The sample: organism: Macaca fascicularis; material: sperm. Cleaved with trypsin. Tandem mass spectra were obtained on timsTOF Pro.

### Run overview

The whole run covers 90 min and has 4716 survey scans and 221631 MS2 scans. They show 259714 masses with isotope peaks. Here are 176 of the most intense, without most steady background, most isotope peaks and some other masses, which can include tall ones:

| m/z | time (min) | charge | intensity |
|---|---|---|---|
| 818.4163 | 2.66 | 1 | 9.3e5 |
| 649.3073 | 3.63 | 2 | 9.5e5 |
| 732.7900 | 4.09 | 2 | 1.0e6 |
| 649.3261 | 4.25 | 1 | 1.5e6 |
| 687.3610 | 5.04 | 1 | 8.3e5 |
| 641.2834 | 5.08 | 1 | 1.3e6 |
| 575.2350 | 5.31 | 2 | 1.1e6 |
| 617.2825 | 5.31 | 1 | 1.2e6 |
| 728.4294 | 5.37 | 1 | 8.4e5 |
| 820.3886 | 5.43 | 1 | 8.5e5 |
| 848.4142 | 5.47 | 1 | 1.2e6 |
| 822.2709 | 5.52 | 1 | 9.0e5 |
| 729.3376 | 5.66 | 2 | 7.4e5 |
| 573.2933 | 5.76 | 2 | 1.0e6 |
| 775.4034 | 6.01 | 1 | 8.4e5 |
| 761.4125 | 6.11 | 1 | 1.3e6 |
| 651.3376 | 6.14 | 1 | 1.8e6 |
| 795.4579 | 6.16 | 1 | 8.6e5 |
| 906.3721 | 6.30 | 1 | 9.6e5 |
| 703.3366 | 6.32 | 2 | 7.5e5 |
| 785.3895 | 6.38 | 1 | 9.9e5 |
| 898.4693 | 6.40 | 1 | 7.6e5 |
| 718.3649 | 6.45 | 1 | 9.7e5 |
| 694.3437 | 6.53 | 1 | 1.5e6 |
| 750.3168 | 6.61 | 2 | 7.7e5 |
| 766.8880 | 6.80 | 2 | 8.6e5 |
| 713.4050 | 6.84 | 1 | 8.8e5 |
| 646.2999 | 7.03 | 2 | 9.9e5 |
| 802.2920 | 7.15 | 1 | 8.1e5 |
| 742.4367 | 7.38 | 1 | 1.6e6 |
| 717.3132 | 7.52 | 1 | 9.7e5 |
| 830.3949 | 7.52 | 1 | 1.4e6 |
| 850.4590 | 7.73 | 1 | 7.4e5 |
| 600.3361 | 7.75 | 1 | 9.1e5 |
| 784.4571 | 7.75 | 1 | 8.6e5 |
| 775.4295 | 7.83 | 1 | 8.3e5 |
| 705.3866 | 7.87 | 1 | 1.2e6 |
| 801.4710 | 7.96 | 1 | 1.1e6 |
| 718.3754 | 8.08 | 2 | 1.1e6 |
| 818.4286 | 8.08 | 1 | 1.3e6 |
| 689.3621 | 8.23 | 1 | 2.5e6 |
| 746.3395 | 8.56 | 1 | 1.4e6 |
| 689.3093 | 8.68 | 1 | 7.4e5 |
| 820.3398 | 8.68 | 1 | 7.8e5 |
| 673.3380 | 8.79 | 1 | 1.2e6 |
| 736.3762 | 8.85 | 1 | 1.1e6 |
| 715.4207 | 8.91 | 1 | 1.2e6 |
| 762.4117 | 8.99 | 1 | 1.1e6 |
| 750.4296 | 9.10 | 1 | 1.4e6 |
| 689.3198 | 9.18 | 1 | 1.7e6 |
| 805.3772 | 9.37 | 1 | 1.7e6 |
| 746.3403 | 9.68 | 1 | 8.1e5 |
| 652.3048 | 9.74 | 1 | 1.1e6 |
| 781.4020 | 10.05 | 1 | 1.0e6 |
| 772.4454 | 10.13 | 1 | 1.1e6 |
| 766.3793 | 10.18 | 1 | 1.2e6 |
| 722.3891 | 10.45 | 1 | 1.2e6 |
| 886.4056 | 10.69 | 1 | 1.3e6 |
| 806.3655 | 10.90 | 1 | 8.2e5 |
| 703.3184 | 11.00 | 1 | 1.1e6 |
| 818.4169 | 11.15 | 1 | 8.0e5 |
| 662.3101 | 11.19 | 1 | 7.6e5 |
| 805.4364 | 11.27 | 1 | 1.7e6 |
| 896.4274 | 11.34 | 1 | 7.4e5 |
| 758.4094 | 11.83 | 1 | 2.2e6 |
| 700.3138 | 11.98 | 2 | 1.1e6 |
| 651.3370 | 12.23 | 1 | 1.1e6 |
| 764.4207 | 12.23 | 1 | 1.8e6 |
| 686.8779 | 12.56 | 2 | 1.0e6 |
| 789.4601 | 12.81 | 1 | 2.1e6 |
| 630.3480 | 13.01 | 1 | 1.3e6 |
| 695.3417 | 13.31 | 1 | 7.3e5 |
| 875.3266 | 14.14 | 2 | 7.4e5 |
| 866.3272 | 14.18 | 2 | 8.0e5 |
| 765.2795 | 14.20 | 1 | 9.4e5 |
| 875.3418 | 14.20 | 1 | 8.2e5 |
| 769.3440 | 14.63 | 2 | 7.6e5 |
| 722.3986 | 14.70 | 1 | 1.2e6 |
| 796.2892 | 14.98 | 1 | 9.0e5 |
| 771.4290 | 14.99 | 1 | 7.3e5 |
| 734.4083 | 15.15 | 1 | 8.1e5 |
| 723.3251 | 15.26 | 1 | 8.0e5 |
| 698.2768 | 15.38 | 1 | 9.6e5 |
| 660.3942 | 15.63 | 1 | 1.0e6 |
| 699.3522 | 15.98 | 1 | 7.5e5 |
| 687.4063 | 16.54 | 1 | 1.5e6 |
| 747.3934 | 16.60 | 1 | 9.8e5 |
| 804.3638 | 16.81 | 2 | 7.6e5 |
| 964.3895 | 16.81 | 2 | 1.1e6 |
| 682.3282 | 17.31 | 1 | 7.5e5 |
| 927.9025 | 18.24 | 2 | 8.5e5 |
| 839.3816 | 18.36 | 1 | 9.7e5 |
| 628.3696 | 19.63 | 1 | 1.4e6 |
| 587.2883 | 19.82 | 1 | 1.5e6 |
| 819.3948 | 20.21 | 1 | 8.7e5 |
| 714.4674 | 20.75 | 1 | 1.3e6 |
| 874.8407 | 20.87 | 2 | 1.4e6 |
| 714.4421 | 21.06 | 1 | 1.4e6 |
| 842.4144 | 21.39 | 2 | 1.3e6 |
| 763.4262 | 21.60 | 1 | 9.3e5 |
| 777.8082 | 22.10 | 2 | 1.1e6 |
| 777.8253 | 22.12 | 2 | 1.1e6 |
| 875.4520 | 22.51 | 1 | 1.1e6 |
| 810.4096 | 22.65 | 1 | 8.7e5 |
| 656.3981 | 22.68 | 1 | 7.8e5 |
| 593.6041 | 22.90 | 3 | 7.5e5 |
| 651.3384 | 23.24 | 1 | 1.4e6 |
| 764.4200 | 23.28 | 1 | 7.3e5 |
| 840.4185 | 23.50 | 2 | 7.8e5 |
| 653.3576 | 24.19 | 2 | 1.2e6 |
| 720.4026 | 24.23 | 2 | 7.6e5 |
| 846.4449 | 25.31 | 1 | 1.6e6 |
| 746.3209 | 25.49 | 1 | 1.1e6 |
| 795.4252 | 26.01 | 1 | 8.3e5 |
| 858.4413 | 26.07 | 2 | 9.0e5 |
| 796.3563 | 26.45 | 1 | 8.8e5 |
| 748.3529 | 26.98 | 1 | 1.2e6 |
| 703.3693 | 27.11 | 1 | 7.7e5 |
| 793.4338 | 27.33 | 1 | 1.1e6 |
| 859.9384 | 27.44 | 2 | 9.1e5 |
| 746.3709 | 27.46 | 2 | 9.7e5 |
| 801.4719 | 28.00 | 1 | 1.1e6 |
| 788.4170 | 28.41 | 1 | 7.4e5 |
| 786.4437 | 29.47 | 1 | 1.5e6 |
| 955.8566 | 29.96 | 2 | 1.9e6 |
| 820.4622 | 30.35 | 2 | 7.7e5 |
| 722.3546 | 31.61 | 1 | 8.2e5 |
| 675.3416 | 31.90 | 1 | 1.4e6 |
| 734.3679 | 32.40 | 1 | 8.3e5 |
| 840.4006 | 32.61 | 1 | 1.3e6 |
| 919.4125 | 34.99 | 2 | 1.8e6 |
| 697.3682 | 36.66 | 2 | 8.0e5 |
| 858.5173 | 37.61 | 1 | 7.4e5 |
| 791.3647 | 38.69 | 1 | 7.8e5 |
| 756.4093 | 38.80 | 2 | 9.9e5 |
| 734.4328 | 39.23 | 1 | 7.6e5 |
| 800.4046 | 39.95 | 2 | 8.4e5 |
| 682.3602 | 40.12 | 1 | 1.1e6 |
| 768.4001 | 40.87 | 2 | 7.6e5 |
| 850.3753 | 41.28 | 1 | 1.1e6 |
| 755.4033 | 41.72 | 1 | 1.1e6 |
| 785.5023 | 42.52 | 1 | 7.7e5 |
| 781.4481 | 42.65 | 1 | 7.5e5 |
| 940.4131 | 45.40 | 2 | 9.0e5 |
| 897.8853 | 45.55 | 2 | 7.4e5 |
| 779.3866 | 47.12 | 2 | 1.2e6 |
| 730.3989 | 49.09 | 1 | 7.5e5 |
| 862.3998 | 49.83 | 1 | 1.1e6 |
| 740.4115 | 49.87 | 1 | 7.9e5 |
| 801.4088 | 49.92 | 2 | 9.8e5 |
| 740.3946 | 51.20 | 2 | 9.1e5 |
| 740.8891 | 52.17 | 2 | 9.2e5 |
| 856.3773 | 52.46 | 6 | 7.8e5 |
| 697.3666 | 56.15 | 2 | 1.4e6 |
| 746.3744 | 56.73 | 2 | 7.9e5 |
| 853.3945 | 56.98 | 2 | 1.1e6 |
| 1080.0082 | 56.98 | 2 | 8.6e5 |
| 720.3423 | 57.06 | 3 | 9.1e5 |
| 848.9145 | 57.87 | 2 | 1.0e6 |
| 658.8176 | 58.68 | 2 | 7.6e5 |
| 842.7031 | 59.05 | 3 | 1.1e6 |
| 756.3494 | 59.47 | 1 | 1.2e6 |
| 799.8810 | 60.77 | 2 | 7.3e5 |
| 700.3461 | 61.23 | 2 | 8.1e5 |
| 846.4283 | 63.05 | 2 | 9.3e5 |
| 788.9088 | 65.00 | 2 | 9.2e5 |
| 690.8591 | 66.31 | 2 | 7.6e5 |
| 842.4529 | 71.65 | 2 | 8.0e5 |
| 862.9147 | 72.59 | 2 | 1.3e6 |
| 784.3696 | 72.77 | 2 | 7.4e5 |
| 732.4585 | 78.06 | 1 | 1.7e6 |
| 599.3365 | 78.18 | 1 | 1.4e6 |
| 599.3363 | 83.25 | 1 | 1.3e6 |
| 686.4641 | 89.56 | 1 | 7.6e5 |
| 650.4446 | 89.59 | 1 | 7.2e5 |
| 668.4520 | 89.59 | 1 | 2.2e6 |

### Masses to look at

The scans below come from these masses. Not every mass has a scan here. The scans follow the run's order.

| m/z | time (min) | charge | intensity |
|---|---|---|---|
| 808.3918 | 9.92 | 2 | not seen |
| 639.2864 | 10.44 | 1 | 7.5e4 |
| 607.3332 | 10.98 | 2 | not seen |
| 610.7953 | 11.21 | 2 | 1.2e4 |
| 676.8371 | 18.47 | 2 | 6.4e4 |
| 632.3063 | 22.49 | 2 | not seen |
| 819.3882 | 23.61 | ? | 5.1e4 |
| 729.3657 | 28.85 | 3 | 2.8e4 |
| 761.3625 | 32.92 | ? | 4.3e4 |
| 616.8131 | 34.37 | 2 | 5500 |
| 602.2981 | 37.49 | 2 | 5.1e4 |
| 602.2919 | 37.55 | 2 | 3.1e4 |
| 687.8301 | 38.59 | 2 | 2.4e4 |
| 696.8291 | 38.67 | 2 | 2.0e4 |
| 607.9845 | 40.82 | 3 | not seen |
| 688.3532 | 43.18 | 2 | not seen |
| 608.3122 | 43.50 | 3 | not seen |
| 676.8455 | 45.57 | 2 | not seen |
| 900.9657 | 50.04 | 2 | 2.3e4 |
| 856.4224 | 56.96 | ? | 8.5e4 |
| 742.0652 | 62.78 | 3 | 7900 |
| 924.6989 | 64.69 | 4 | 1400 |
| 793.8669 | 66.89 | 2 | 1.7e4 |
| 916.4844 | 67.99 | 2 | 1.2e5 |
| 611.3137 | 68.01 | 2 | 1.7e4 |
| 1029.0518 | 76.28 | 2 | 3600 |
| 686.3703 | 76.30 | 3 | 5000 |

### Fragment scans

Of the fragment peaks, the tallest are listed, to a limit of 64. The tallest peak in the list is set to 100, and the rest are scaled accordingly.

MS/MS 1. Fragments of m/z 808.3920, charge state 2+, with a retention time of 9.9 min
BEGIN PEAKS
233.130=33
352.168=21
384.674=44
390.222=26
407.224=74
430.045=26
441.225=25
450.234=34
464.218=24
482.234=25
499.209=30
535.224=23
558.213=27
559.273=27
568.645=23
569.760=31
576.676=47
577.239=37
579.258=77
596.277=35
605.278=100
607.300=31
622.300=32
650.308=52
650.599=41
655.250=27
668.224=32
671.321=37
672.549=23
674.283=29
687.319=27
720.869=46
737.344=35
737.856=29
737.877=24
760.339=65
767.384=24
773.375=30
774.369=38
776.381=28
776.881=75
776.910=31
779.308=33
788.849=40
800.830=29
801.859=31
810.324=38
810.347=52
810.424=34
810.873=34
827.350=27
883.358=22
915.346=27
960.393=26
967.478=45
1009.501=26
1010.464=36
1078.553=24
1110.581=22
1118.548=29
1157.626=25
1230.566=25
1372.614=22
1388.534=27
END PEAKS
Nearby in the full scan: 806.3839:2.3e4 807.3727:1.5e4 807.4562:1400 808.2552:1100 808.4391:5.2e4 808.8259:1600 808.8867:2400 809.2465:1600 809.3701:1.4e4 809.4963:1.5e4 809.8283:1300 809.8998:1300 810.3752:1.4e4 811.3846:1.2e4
Identified fragments: y3 +YPK at 407.224; y5 +EA at 607.300; y14^2+ at 737.344; b7 at 579.258; b12^2+ at 569.760; b13^2+ +A at 605.278; b14 +Y at 1372.614; y10-CH4SO at 1110.581; y12-H2O^2+ at 671.321; b9-H2O at 779.308; b13-H2O^2+ at 596.277
Peptide candidates:
1. AAGGQGHAM[Oxidation]IVEAYPK [0.40]
2. another sequence or form [0.60]

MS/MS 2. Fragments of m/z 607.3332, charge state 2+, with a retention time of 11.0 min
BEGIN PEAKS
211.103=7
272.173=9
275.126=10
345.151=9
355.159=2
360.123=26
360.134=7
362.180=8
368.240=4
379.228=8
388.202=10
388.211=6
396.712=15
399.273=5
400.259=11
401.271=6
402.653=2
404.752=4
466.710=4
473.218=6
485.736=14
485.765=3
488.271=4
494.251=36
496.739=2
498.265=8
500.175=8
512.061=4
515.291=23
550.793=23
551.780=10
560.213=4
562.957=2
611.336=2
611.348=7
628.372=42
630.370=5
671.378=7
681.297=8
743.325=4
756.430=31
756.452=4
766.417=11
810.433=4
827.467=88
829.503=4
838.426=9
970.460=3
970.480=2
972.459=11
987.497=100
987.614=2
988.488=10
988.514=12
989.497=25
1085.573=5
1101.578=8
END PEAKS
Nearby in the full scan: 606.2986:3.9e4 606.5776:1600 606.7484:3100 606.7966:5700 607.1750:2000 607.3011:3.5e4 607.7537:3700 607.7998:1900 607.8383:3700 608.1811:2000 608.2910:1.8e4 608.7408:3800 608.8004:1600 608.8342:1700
Identified fragments: y2 +PR at 272.173; y3 +K at 400.259; y4 +D at 515.291; y5 +I at 628.372; y6 +Q at 756.430; y7 +A at 827.467; y8 +C[Carbamidomethyl] at 987.497; y8^2+ at 494.251; y9^2+ +L at 550.793; y4-NH3 at 498.265; y5-NH3 at 611.348; y7-NH3 at 810.433; y8-NH3^2+ at 485.736; int(C[Carbamidomethyl]AQ) at 360.134
Peptide candidates:
1. LLC[Carbamidomethyl]AQIDKPR [0.99]

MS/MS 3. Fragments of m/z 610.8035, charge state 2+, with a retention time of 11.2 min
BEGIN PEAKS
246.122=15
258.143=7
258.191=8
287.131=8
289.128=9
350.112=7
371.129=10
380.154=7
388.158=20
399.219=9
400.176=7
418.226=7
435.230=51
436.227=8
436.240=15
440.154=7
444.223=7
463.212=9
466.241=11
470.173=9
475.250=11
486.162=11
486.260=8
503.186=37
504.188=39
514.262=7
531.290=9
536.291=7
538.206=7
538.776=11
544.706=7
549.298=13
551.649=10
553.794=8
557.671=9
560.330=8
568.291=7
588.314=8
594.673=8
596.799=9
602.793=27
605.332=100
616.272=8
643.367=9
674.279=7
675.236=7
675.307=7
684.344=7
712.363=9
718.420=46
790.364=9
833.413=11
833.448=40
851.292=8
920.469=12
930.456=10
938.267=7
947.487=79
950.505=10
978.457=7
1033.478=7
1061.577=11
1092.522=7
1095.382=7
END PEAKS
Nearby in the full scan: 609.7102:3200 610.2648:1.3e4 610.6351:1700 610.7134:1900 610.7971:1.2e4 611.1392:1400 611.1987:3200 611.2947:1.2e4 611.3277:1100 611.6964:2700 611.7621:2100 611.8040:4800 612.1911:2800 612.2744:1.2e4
Identified fragments: y3 +C[Carbamidomethyl]KK at 435.230; y5 +GI at 605.332; y6 +I at 718.420; y7 +D at 833.448; y8 +N at 947.487; b3 +C[Carbamidomethyl]LN at 388.158; b4 +D at 503.186; b5 +I at 616.272; y4-NH3 at 531.290; y5-NH3 at 588.314; y8-NH3 at 930.456; b3-NH3 at 371.129; b4-NH3 at 486.162; a2 at 246.122; int(C[Carbamidomethyl]K) at 289.128; int(DIGI) at 399.219; int(NDIG) at 400.176; int(IGIC[Carbamidomethyl]) at 444.223
Peptide candidates:
1. C[Carbamidomethyl]LNDIGIC[Carbamidomethyl]KK [0.99]

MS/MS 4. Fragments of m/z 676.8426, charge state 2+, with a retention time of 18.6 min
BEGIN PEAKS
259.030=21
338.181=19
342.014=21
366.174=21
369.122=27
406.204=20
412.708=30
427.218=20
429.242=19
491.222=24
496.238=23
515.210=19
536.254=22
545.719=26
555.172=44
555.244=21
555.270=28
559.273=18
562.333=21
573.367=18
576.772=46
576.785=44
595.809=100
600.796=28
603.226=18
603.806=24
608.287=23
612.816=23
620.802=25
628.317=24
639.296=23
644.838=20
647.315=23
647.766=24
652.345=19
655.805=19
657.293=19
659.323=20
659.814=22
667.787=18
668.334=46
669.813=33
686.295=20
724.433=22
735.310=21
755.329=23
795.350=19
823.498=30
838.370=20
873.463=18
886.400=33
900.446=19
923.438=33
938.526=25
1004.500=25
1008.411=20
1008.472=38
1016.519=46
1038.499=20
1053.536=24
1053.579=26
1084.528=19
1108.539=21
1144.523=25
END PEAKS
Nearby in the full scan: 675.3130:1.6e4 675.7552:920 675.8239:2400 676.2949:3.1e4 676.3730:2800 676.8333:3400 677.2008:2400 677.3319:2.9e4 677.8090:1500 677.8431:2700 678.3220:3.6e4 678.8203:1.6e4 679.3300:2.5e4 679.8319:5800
Identified fragments: no ion series assigned
Peptide candidates: none found

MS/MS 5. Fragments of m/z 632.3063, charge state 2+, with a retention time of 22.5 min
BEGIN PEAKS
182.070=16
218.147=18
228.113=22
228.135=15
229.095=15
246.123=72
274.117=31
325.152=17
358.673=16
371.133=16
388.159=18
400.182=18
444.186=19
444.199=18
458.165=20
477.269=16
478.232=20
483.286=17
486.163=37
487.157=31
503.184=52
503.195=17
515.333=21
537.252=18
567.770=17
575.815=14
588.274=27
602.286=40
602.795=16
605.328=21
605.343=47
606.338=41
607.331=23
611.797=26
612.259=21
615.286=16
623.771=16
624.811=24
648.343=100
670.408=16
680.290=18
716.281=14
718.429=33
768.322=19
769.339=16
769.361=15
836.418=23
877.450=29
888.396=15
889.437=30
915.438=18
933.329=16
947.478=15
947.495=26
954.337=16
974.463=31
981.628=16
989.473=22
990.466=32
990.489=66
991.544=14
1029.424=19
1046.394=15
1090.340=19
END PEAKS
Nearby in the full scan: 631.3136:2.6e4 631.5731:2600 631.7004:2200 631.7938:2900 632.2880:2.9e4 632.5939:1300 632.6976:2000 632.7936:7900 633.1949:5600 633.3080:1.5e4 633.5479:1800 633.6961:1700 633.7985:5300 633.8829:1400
Identified fragments: y3 +C[Carbamidomethyl]K[Carbamyl]K at 478.232; y5 +GI at 648.343; y8 +NDI at 990.489; b2 +C[Carbamidomethyl]L at 274.117; b3 +N at 388.159; b4 +D at 503.184; b3-NH3 at 371.133; b4-NH3 at 486.163; b7-NH3 at 769.339; a2 at 246.123
Peptide candidates:
1. C[Carbamidomethyl]LNDIGIC[Carbamidomethyl]K[Carbamyl]K [0.35]
2. another sequence or form [0.65]

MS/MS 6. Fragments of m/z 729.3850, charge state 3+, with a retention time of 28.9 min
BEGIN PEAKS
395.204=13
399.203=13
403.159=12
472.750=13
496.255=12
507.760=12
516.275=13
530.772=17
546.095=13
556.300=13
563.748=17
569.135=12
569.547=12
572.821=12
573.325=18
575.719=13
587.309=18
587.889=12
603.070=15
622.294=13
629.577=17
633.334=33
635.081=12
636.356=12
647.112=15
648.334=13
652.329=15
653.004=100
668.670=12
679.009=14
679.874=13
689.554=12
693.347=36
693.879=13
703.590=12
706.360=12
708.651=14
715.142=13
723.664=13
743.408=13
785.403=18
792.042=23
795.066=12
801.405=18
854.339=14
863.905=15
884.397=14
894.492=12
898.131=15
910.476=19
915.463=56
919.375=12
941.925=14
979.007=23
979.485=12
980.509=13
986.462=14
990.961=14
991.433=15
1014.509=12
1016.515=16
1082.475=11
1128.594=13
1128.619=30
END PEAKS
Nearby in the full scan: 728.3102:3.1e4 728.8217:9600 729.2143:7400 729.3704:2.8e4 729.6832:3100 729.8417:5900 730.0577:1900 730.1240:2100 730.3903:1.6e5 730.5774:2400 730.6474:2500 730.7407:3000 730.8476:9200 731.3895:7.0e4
Identified fragments: y7 at 801.405; y8 +N at 915.463; y9 +V at 1014.509; y9^2+ at 507.760; y16^2+ at 910.476; y17^2+ +H at 979.007; y17^3+ at 653.004; b4 at 496.255; b11^2+ at 636.356
Peptide candidates:
1. TKHELEALHLVNQEALNAR [0.90]

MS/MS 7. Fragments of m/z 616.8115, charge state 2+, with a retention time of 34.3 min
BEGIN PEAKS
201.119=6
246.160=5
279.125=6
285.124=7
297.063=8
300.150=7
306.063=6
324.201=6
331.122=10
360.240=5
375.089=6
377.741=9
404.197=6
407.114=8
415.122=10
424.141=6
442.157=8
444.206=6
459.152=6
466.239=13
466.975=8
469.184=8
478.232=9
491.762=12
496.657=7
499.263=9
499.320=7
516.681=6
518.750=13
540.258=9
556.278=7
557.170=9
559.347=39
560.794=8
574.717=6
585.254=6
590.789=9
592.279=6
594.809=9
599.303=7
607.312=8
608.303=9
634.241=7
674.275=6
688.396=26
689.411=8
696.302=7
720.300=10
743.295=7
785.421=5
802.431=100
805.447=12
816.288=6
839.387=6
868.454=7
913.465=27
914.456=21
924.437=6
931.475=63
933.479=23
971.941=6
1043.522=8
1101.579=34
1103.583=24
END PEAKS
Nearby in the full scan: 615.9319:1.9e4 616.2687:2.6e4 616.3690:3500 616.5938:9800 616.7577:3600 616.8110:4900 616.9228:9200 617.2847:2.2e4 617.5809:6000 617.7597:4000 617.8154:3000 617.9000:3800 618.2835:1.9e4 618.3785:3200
Identified fragments: y2 +AR at 246.160; y5 +SLL at 559.347; y6 +E at 688.396; y7 +N at 802.431; y8 +E at 931.475; y8^2+ at 466.239; y10 +GL at 1101.579; b6 at 674.275; y7-NH3 at 785.421; y8-H2O at 913.465; y8-NH3 at 914.456; b7-H2O at 743.295; p-NH3^2+ at 608.303; int(SL) at 201.119; int(GLE) at 300.150; int(NES) at 331.122; int(NESL) at 444.206
Peptide candidates:
1. MGLENESLLAR [0.99]

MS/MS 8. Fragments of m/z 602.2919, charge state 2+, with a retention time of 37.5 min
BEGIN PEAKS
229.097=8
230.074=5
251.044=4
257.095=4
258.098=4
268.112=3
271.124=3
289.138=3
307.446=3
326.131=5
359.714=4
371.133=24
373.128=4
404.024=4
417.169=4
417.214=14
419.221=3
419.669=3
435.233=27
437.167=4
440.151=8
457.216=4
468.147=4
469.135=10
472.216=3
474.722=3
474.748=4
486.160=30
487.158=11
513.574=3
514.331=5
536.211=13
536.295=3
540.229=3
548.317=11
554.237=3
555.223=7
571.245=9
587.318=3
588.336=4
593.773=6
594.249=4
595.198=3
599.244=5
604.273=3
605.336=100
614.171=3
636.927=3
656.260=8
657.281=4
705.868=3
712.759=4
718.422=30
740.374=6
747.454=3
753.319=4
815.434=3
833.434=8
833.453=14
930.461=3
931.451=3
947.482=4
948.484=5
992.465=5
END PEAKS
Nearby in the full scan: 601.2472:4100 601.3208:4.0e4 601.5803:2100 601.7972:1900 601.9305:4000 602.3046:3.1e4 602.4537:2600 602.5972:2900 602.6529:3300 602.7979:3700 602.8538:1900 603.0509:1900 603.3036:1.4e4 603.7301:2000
Against scan 3, the neutral mass is about 17.02 Da lighter. Recurring here: scan 3's y3, y5, y6, y7 and y8. Shifted by that mass: that scan's b3 to 371.133, b4 to 486.160, b5 to 599.244.
Identified fragments: y3 +C[Carbamidomethyl]KK at 435.233; y4 +I at 548.317; y5 +G at 605.336; y6 +I at 718.422; y6^2+ at 359.714; y7 +D at 833.453; y8 +N at 947.482; b2 +C[Pyro-carbamidomethyl]L at 257.095; b3 +N at 371.133; b4 +D at 486.160; b5 +I at 599.244; b6 +G at 656.260; y7-H2O at 815.434; y8-NH3 at 930.461; b4-H2O at 468.147; b4-NH3 at 469.135; a2 at 229.097; a5 at 571.245; p-NH3^2+ at 593.773; int(ND) at 230.074
Peptide candidates:
1. C[Pyro-carbamidomethyl]LNDIGIC[Carbamidomethyl]KK [0.75]
2. another sequence or form [0.25]

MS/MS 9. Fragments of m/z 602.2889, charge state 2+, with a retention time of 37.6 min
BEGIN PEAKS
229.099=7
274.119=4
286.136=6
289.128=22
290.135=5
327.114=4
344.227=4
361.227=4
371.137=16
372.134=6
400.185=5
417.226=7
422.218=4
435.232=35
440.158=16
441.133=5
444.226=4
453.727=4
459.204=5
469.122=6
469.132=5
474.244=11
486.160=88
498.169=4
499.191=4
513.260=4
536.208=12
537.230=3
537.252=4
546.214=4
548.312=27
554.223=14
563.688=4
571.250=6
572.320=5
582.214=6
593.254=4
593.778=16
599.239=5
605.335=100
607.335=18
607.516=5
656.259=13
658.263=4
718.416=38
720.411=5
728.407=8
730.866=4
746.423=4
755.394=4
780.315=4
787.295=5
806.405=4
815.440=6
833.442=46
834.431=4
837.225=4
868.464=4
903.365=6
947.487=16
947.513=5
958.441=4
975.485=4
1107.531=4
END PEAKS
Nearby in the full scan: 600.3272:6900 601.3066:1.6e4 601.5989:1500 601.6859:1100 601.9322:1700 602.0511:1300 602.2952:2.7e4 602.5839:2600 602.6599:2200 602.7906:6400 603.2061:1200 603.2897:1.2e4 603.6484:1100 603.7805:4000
Identified fragments: no ion series assigned
Peptide candidates: no peptide assigned

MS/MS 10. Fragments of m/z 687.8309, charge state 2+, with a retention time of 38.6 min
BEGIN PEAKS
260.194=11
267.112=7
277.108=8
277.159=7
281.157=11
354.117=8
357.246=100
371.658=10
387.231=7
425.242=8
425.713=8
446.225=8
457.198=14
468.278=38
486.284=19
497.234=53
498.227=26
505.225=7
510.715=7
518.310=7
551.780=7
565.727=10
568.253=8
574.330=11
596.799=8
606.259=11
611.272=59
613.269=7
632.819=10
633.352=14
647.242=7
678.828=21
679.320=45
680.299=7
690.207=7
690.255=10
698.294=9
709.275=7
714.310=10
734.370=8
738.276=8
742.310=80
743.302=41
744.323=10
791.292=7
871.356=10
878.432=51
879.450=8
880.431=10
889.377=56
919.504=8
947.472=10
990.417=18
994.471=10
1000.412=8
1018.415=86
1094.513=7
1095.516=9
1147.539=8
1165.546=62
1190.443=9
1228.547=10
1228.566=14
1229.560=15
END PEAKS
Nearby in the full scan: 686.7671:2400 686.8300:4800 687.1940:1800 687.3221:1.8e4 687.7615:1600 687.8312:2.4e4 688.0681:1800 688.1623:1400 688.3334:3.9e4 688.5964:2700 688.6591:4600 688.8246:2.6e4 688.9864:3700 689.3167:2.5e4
Identified fragments: no ion series assigned
Peptide candidates: unidentified

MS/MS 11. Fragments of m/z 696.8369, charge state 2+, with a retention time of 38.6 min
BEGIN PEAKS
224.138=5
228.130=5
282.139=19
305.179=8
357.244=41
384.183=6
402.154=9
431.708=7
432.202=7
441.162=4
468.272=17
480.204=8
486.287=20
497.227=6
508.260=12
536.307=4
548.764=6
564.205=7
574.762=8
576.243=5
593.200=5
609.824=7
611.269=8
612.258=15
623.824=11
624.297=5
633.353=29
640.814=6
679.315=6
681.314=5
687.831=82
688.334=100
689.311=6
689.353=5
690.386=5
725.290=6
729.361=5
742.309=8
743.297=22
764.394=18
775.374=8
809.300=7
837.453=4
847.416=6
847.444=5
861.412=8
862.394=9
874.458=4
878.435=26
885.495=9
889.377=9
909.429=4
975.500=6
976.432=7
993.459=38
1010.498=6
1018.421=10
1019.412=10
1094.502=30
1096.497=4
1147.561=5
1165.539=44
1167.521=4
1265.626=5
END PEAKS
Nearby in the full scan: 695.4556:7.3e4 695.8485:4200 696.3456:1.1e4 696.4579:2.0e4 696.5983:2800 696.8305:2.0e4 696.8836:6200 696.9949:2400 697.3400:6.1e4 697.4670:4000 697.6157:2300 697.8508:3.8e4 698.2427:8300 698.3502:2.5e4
Identified fragments: y3 +PLK at 357.244; y4 +E at 486.287; y5 +F at 633.353; y6 +M at 764.394; y7 +N at 878.435; y8 +D at 993.459; y9 +T at 1094.502; y10 +A at 1165.539; b2 +QV at 228.130; y4-H2O at 468.272; y7-NH3 at 861.412; y8-NH3 at 976.432; y10-NH3^2+ at 574.762; y11-NH3^2+ at 624.297; b3-NH3 at 282.139; b5-H2O at 497.227; b6-H2O at 611.269; b6-NH3 at 612.258; b7-H2O at 742.309; b7-NH3 at 743.297; b8-H2O at 889.377; b9-H2O at 1018.421; b9-NH3 at 1019.412; p-H2O^2+ at 687.831; int(ATDN) at 402.154; p-H2O^2+ isotope at 688.334
Peptide candidates:
1. QVATDNMFEPLK [0.99]

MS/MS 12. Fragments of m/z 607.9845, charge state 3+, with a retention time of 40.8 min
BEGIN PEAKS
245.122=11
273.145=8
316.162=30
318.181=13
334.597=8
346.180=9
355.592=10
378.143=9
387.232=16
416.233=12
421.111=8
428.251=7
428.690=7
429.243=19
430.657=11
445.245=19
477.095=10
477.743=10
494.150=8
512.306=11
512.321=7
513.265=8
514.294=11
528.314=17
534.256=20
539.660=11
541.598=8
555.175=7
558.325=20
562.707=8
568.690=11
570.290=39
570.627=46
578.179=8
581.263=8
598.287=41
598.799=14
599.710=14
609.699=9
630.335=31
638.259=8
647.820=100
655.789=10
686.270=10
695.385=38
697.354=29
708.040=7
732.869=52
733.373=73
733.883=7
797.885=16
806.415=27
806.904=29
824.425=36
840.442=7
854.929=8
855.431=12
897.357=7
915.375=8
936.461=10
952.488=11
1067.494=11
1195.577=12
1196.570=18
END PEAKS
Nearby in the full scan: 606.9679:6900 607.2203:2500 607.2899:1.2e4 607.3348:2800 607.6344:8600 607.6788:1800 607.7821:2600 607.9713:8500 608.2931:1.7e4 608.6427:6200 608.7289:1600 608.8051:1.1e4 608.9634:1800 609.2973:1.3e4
Identified fragments: y3 +NGR at 346.180; y4 +V at 445.245; y5 +L at 558.325; y6 +H at 695.385; y7 +E at 824.425; y8 +Q at 952.488; y9 +D at 1067.494; y9^2+ at 534.256; y11 +GA at 1195.577; y11^2+ at 598.287; y12^2+ +V at 647.820; y13^2+ +V at 697.354; y14^2+ +A at 732.869; y15^2+ +F at 806.415; y16^2+ +P at 854.929; y16^3+ at 570.290; b4 at 429.243; b5 +V at 528.314; y15-NH3^2+ at 797.885; int(PFA) at 316.162; int(PFAVV) at 514.294; y16^3+ isotope at 570.627; y14^2+ isotope at 733.373; y16^2+ isotope at 855.431
Peptide candidates:
1. IPFAVVGADQEHLVNGR [0.99]

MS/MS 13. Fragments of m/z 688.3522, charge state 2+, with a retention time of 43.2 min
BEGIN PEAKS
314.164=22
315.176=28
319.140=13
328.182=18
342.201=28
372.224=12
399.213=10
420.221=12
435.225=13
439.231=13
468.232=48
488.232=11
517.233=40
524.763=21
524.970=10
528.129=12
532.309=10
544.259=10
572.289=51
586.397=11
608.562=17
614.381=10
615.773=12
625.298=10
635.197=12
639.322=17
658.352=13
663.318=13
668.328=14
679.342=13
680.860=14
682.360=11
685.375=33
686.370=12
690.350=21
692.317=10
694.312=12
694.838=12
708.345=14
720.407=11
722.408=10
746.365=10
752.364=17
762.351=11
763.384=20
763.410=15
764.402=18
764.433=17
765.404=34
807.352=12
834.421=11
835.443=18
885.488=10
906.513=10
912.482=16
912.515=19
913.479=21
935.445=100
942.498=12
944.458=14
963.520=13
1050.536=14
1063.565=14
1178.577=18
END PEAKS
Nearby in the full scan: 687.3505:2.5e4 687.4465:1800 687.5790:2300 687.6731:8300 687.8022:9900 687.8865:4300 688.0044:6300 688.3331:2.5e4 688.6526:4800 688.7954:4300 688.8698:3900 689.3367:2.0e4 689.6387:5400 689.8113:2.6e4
Identified fragments: no ion series assigned
Peptide candidates: none found

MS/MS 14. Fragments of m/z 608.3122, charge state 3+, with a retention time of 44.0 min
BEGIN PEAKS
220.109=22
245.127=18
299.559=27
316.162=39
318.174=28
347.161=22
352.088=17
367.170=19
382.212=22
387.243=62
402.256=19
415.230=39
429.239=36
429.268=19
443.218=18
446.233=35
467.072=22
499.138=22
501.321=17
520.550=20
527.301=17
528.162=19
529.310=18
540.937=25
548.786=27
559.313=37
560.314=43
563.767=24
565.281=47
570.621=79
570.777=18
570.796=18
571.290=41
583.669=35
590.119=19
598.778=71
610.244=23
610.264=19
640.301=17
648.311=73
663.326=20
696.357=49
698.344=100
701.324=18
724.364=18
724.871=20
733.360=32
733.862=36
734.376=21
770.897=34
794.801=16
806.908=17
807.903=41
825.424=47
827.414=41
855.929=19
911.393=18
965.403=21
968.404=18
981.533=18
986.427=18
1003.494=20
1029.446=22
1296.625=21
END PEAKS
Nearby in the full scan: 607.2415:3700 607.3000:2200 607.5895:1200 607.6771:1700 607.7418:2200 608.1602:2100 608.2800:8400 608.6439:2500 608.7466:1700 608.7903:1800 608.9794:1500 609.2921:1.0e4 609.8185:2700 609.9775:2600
Against scan 12, the neutral mass is about 0.98 Da heavier. Shared peaks include scan 12's b4. Moved by the same mass: that scan's y3 to 347.161, y4 to 446.233, y5 to 559.313, y6 to 696.357, y7 to 825.424.
Identified fragments: y3 +N[Deamidated]GR at 347.161; y4 +V at 446.233; y5 +L at 559.313; y6 +H at 696.357; y7 +E at 825.424; y11^2+ at 598.778; y12^2+ +V at 648.311; y14^2+ +AV at 733.360; y15^2+ +F at 806.908; y16^3+ +P at 570.621; b4 at 429.239; y14-H2O^2+ at 724.364; y14-NH3^2+ at 724.871; y14^2+ isotope at 733.862
Peptide candidates:
1. IPFAVVGADQEHLVN[Deamidated]GR [0.95]

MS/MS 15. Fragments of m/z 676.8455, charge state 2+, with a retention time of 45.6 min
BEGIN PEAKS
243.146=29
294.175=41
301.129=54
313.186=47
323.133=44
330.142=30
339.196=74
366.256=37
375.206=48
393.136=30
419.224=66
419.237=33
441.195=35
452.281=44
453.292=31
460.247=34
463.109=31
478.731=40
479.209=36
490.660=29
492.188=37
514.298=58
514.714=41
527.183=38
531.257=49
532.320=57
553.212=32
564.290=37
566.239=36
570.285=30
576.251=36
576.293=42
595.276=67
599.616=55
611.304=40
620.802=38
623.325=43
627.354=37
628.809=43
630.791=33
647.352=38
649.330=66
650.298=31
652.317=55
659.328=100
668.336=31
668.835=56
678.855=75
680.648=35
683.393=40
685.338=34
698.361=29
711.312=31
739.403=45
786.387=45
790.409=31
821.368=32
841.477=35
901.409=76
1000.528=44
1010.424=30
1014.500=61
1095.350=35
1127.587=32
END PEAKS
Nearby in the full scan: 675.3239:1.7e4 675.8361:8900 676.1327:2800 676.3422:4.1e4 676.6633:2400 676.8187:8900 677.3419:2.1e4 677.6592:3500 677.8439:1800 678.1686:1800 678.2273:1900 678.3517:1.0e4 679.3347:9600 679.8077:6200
Identified fragments: y5 at 649.330; y6 +H at 786.387; y7 +D at 901.409; y8 +I at 1014.500; y9 +L at 1127.587; y9^2+ at 564.290; b3 +PQL at 339.196; b4 +I at 452.281; b10-NH3^2+ at 595.276; p-NH3^2+ at 668.336
Peptide candidates:
1. PQLIDHHYTTK [0.98]

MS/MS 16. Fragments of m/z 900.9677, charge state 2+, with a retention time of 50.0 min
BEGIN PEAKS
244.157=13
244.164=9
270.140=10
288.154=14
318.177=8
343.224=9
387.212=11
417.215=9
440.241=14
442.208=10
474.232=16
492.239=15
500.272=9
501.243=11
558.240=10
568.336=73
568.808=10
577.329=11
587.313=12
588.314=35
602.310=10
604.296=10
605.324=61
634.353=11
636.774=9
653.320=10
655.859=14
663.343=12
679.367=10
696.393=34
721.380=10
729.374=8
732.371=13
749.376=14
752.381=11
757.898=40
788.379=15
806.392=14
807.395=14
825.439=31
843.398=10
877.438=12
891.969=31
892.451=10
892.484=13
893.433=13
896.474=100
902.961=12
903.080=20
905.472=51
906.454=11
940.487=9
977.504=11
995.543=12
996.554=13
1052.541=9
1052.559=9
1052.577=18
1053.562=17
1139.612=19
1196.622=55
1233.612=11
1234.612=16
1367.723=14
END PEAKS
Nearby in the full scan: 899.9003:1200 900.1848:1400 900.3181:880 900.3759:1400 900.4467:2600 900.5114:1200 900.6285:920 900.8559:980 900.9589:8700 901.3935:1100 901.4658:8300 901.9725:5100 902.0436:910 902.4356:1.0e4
Identified fragments: y2 +PK at 244.164; y3 +V at 343.224; y5 +PQ at 568.336; y6 +Q at 696.393; y7 +E at 825.439; y8 +A at 896.474; y9 +V at 995.543; y10 +G at 1052.577; y11 +S at 1139.612; y12 +G at 1196.622; b3 +SSL at 288.154; b5 +FG at 492.239; b6 +L at 605.324; b8 +GS at 749.376; b9 +G at 806.392; b10 +V at 905.472; b13 +AEQ at 1233.612; y6-NH3 at 679.367; b3-H2O at 270.140; b4-H2O at 417.215; b5-H2O at 474.232; b6-H2O at 587.313; b9-H2O at 788.379; a6 at 577.329; a8 at 721.380; p-H2O^2+ at 891.969; p-NH3^2+ at 892.451; int(LFG) at 318.177; b9 isotope at 807.395; y9 isotope at 996.554; b13 isotope at 1234.612
Peptide candidates:
1. SSLFGLGSGVAEQPQVPK [0.99]

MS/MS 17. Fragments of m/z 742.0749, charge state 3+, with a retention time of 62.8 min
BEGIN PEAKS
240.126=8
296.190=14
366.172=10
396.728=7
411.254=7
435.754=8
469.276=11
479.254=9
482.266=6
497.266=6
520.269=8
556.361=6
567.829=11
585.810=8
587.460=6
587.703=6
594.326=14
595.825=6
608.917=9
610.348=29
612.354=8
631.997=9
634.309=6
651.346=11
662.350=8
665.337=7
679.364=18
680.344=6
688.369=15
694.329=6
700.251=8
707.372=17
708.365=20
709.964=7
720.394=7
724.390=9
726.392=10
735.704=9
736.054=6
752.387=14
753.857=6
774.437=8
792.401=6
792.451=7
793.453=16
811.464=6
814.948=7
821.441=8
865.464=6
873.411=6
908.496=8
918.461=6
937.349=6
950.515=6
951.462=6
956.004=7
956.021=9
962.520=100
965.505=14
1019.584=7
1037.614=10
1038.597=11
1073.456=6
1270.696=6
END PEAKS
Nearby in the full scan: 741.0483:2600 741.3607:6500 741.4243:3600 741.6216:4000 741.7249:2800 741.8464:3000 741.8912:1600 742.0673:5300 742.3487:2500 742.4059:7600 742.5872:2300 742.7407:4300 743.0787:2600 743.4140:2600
Identified fragments: y5 at 651.346; y6 +T at 752.387; y7 +I at 865.464; y8 +P at 962.520; y10^2+ +PQ at 594.326; y14^2+ at 814.948; y17^2+ +PAN at 956.021; b4 at 411.254; b10 at 1037.614; y5-NH3 at 634.309; y10-NH3^2+ at 585.810; b3-H2O at 296.190; b7-H2O at 679.364; b7-NH3 at 680.344; b8-H2O at 792.451; b8-NH3 at 793.453; b10-H2O at 1019.584; int(PANTL) at 497.266; int(PANTLI) at 610.348
Peptide candidates:
1. ISIPANTLINPQPITTFQQK [0.90]

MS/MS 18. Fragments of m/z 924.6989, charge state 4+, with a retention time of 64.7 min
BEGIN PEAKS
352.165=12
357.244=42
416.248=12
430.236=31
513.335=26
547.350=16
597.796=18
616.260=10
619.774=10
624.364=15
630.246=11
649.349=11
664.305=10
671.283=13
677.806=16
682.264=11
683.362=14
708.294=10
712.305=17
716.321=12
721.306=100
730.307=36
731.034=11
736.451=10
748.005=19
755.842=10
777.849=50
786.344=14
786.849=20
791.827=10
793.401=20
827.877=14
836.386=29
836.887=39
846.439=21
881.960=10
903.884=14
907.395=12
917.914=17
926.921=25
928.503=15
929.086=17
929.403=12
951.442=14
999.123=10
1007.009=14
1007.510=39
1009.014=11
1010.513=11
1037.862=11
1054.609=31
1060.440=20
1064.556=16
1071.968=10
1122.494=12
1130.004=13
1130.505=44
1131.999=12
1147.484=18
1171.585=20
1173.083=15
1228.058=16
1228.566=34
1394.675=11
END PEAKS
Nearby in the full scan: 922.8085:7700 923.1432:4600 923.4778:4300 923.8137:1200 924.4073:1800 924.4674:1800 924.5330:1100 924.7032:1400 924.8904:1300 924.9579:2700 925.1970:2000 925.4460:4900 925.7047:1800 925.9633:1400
Identified fragments: y3 +PLK at 357.244; y18^2+ at 1007.009; y21^2+ +SEI at 1171.585; b4 at 430.236; b8 at 846.439; b11^2+ +YGQ at 597.796; b12^2+ +C[Carbamidomethyl] at 677.806
Peptide candidates:
1. TATRPGVYYGQC[Carbamidomethyl]SEIC[Carbamidomethyl]GANHSFM[Oxidation]PIVAELIPLK [0.60]
2. another sequence or form [0.40]

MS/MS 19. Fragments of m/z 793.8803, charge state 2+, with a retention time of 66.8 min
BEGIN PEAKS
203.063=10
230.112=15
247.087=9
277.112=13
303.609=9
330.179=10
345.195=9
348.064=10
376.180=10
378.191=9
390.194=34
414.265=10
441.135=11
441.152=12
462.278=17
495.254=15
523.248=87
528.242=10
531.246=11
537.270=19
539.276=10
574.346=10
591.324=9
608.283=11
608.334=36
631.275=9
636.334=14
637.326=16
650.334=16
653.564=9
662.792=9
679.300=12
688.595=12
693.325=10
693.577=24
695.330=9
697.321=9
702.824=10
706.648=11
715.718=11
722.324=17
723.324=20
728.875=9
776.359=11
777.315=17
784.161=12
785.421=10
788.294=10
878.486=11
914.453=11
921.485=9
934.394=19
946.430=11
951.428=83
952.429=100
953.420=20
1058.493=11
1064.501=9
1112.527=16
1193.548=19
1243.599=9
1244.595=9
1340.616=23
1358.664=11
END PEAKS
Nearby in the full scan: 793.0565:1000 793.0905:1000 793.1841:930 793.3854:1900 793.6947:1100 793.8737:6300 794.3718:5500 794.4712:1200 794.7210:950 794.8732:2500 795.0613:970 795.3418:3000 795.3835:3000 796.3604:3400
Identified fragments: y2 +PN at 230.112; y8 at 951.428; y9 +I at 1064.501; y10 +E at 1193.548; y11 +F at 1340.616; b4 at 523.248; b5 +I at 636.334; b10 at 1243.599; y8-NH3 at 934.394; a4 at 495.254; a5 at 608.334; int(VFE) at 376.180; int(PLHEM) at 608.283; int(PLHEMN) at 722.324; y8 isotope at 952.429; b10 isotope at 1244.595
Peptide candidates:
1. FVFEIPLHEMNPN [0.99]

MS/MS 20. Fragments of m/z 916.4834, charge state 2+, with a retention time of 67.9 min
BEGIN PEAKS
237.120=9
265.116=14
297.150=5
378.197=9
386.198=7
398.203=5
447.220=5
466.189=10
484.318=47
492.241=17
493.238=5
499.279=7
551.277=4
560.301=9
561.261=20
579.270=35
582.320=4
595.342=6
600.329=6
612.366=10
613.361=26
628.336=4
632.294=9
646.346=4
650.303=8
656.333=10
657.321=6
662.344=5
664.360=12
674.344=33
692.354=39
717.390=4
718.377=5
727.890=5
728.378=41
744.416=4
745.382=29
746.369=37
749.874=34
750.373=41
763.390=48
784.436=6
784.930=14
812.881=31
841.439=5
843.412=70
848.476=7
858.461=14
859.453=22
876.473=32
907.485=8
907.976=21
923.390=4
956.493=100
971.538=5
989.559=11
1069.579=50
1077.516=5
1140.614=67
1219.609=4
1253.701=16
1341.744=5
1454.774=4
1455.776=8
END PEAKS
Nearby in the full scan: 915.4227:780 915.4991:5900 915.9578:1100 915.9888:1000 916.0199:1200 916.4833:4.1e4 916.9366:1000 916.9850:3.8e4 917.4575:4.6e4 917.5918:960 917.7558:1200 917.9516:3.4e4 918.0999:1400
Identified fragments: y4 at 484.318; y5 +E at 613.361; y7 +DD at 843.412; y8 +L at 956.493; y9 +I at 1069.579; y10 +A at 1140.614; y11 +L at 1253.701; y13 +NS at 1454.774; y13^2+ at 727.890; y14^2+ +I at 784.436; b2 +TY at 265.116; b3 +I at 378.197; b4 +N at 492.241; b5 +S at 579.270; b6 +L at 692.354; b7 +A at 763.390; b8 +I at 876.473; b9 +L at 989.559; b11 +DD at 1219.609; b5-H2O at 561.261; b6-H2O at 674.344; b7-H2O at 745.382; b7-NH3 at 746.369; b8-H2O at 858.461; b8-NH3 at 859.453; b9-H2O at 971.538; a2 at 237.120; a5 at 551.277; a6 at 664.360; a8 at 848.476; p-H2O^2+ at 907.485; p-NH3^2+ at 907.976; int(NSLA) at 386.198
Peptide candidates:
1. TYINSLAILDDEPVIR [0.99]

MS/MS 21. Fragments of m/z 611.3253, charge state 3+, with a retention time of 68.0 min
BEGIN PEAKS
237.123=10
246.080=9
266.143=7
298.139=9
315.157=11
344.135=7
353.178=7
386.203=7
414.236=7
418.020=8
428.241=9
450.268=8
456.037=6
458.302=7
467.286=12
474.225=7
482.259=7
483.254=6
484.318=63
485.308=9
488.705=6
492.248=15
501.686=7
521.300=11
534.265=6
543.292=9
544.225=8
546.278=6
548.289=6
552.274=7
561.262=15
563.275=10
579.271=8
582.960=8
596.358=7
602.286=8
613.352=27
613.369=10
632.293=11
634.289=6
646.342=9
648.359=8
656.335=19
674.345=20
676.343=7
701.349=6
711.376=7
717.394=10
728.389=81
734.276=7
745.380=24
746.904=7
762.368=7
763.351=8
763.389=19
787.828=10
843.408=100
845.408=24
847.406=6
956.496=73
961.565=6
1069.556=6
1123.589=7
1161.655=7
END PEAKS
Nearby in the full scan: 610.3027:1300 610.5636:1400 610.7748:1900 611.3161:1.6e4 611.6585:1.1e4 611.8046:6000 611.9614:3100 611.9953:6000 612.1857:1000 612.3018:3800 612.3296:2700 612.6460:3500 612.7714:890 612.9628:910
Same neutral mass as scan 20, in a different charge state and at about the same time. Recurring here: scan 20's b4, b5, b7, y4, y5, y7 and y8.
Identified fragments: y4 at 484.318; y5 +E at 613.369; y6 +D at 728.389; y7 +D at 843.408; y8 +L at 956.496; b4 at 492.248; b5 +S at 579.271; b7 +LA at 763.389; y4-NH3 at 467.286; y6-NH3 at 711.376; y10-NH3 at 1123.589; b4-H2O at 474.225; b5-H2O at 561.262; b6-H2O at 674.345; b7-H2O at 745.380; a2 at 237.123; int(NSLA) at 386.203
Peptide candidates:
1. TYINSLAILDDEPVIR [0.99]

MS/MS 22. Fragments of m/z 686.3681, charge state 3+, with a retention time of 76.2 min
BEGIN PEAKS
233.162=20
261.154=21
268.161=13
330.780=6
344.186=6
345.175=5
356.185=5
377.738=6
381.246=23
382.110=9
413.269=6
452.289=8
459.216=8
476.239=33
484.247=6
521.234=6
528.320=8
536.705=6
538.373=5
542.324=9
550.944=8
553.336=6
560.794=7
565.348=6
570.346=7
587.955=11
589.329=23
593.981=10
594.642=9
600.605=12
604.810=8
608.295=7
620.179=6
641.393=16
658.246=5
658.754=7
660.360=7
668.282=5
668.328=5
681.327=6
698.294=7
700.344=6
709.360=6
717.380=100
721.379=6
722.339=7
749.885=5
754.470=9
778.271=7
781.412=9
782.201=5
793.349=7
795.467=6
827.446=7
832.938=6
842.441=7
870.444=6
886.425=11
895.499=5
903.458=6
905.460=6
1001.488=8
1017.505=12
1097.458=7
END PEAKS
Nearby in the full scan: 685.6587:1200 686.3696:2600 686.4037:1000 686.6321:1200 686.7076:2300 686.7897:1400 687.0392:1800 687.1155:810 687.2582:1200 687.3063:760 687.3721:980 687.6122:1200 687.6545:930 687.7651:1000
Identified fragments: y4 at 476.239; y5 +L at 589.329; y6 +A at 660.360; y7 +G at 717.380; y8 +W at 903.458; y9 +N at 1017.505; y16^2+ at 842.441; b2 +IF at 261.154; b5 +LPA at 542.324; b6 +V at 641.393; b7 +L at 754.470; y3-H2O at 344.186; y3-NH3 at 345.175; y4-NH3 at 459.216; y8-NH3 at 886.425; y11-NH3^2+ at 608.295; y13-NH3^2+ at 700.344; y14-NH3^2+ at 749.885; a2 at 233.162; int(PAV) at 268.161; int(LPAV) at 381.246
Peptide candidates:
1. IFLPAVLATNNWGALNQSK [0.99]

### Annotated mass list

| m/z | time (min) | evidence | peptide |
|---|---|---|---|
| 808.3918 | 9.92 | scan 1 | AAGGQGHAM[Oxidation]IVEAYPK (only a guess) |
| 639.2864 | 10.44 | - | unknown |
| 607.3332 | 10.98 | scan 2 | LLC[Carbamidomethyl]AQIDKPR |
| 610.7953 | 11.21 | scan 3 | C[Carbamidomethyl]LNDIGIC[Carbamidomethyl]KK |
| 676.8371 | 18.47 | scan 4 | unknown |
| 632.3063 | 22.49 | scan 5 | C[Carbamidomethyl]LNDIGIC[Carbamidomethyl]K[Carbamyl]K (only a guess) |
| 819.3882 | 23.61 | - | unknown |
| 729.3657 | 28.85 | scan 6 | TKHELEALHLVNQEALNAR |
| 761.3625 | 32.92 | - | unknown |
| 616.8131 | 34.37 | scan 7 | MGLENESLLAR |
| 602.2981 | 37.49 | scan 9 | unknown |
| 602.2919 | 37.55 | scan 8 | C[Pyro-carbamidomethyl]LNDIGIC[Carbamidomethyl]KK (uncertain) |
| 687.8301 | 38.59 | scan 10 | unknown |
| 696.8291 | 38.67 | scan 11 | QVATDNMFEPLK |
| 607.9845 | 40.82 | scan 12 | IPFAVVGADQEHLVNGR |
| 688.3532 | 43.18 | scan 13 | unknown |
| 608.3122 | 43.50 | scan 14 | IPFAVVGADQEHLVN[Deamidated]GR |
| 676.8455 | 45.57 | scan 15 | PQLIDHHYTTK |
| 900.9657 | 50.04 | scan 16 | SSLFGLGSGVAEQPQVPK |
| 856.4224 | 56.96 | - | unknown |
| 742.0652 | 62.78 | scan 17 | ISIPANTLINPQPITTFQQK |
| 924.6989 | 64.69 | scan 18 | TATRPGVYYGQC[Carbamidomethyl]SEIC[Carbamidomethyl]GANHSFM[Oxidation]PIVAELIPLK (uncertain) |
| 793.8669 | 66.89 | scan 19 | FVFEIPLHEMNPN |
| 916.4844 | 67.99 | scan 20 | TYINSLAILDDEPVIR |
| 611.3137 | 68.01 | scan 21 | TYINSLAILDDEPVIR |
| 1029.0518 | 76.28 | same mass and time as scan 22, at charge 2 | IFLPAVLATNNWGALNQSK |
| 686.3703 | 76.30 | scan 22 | IFLPAVLATNNWGALNQSK |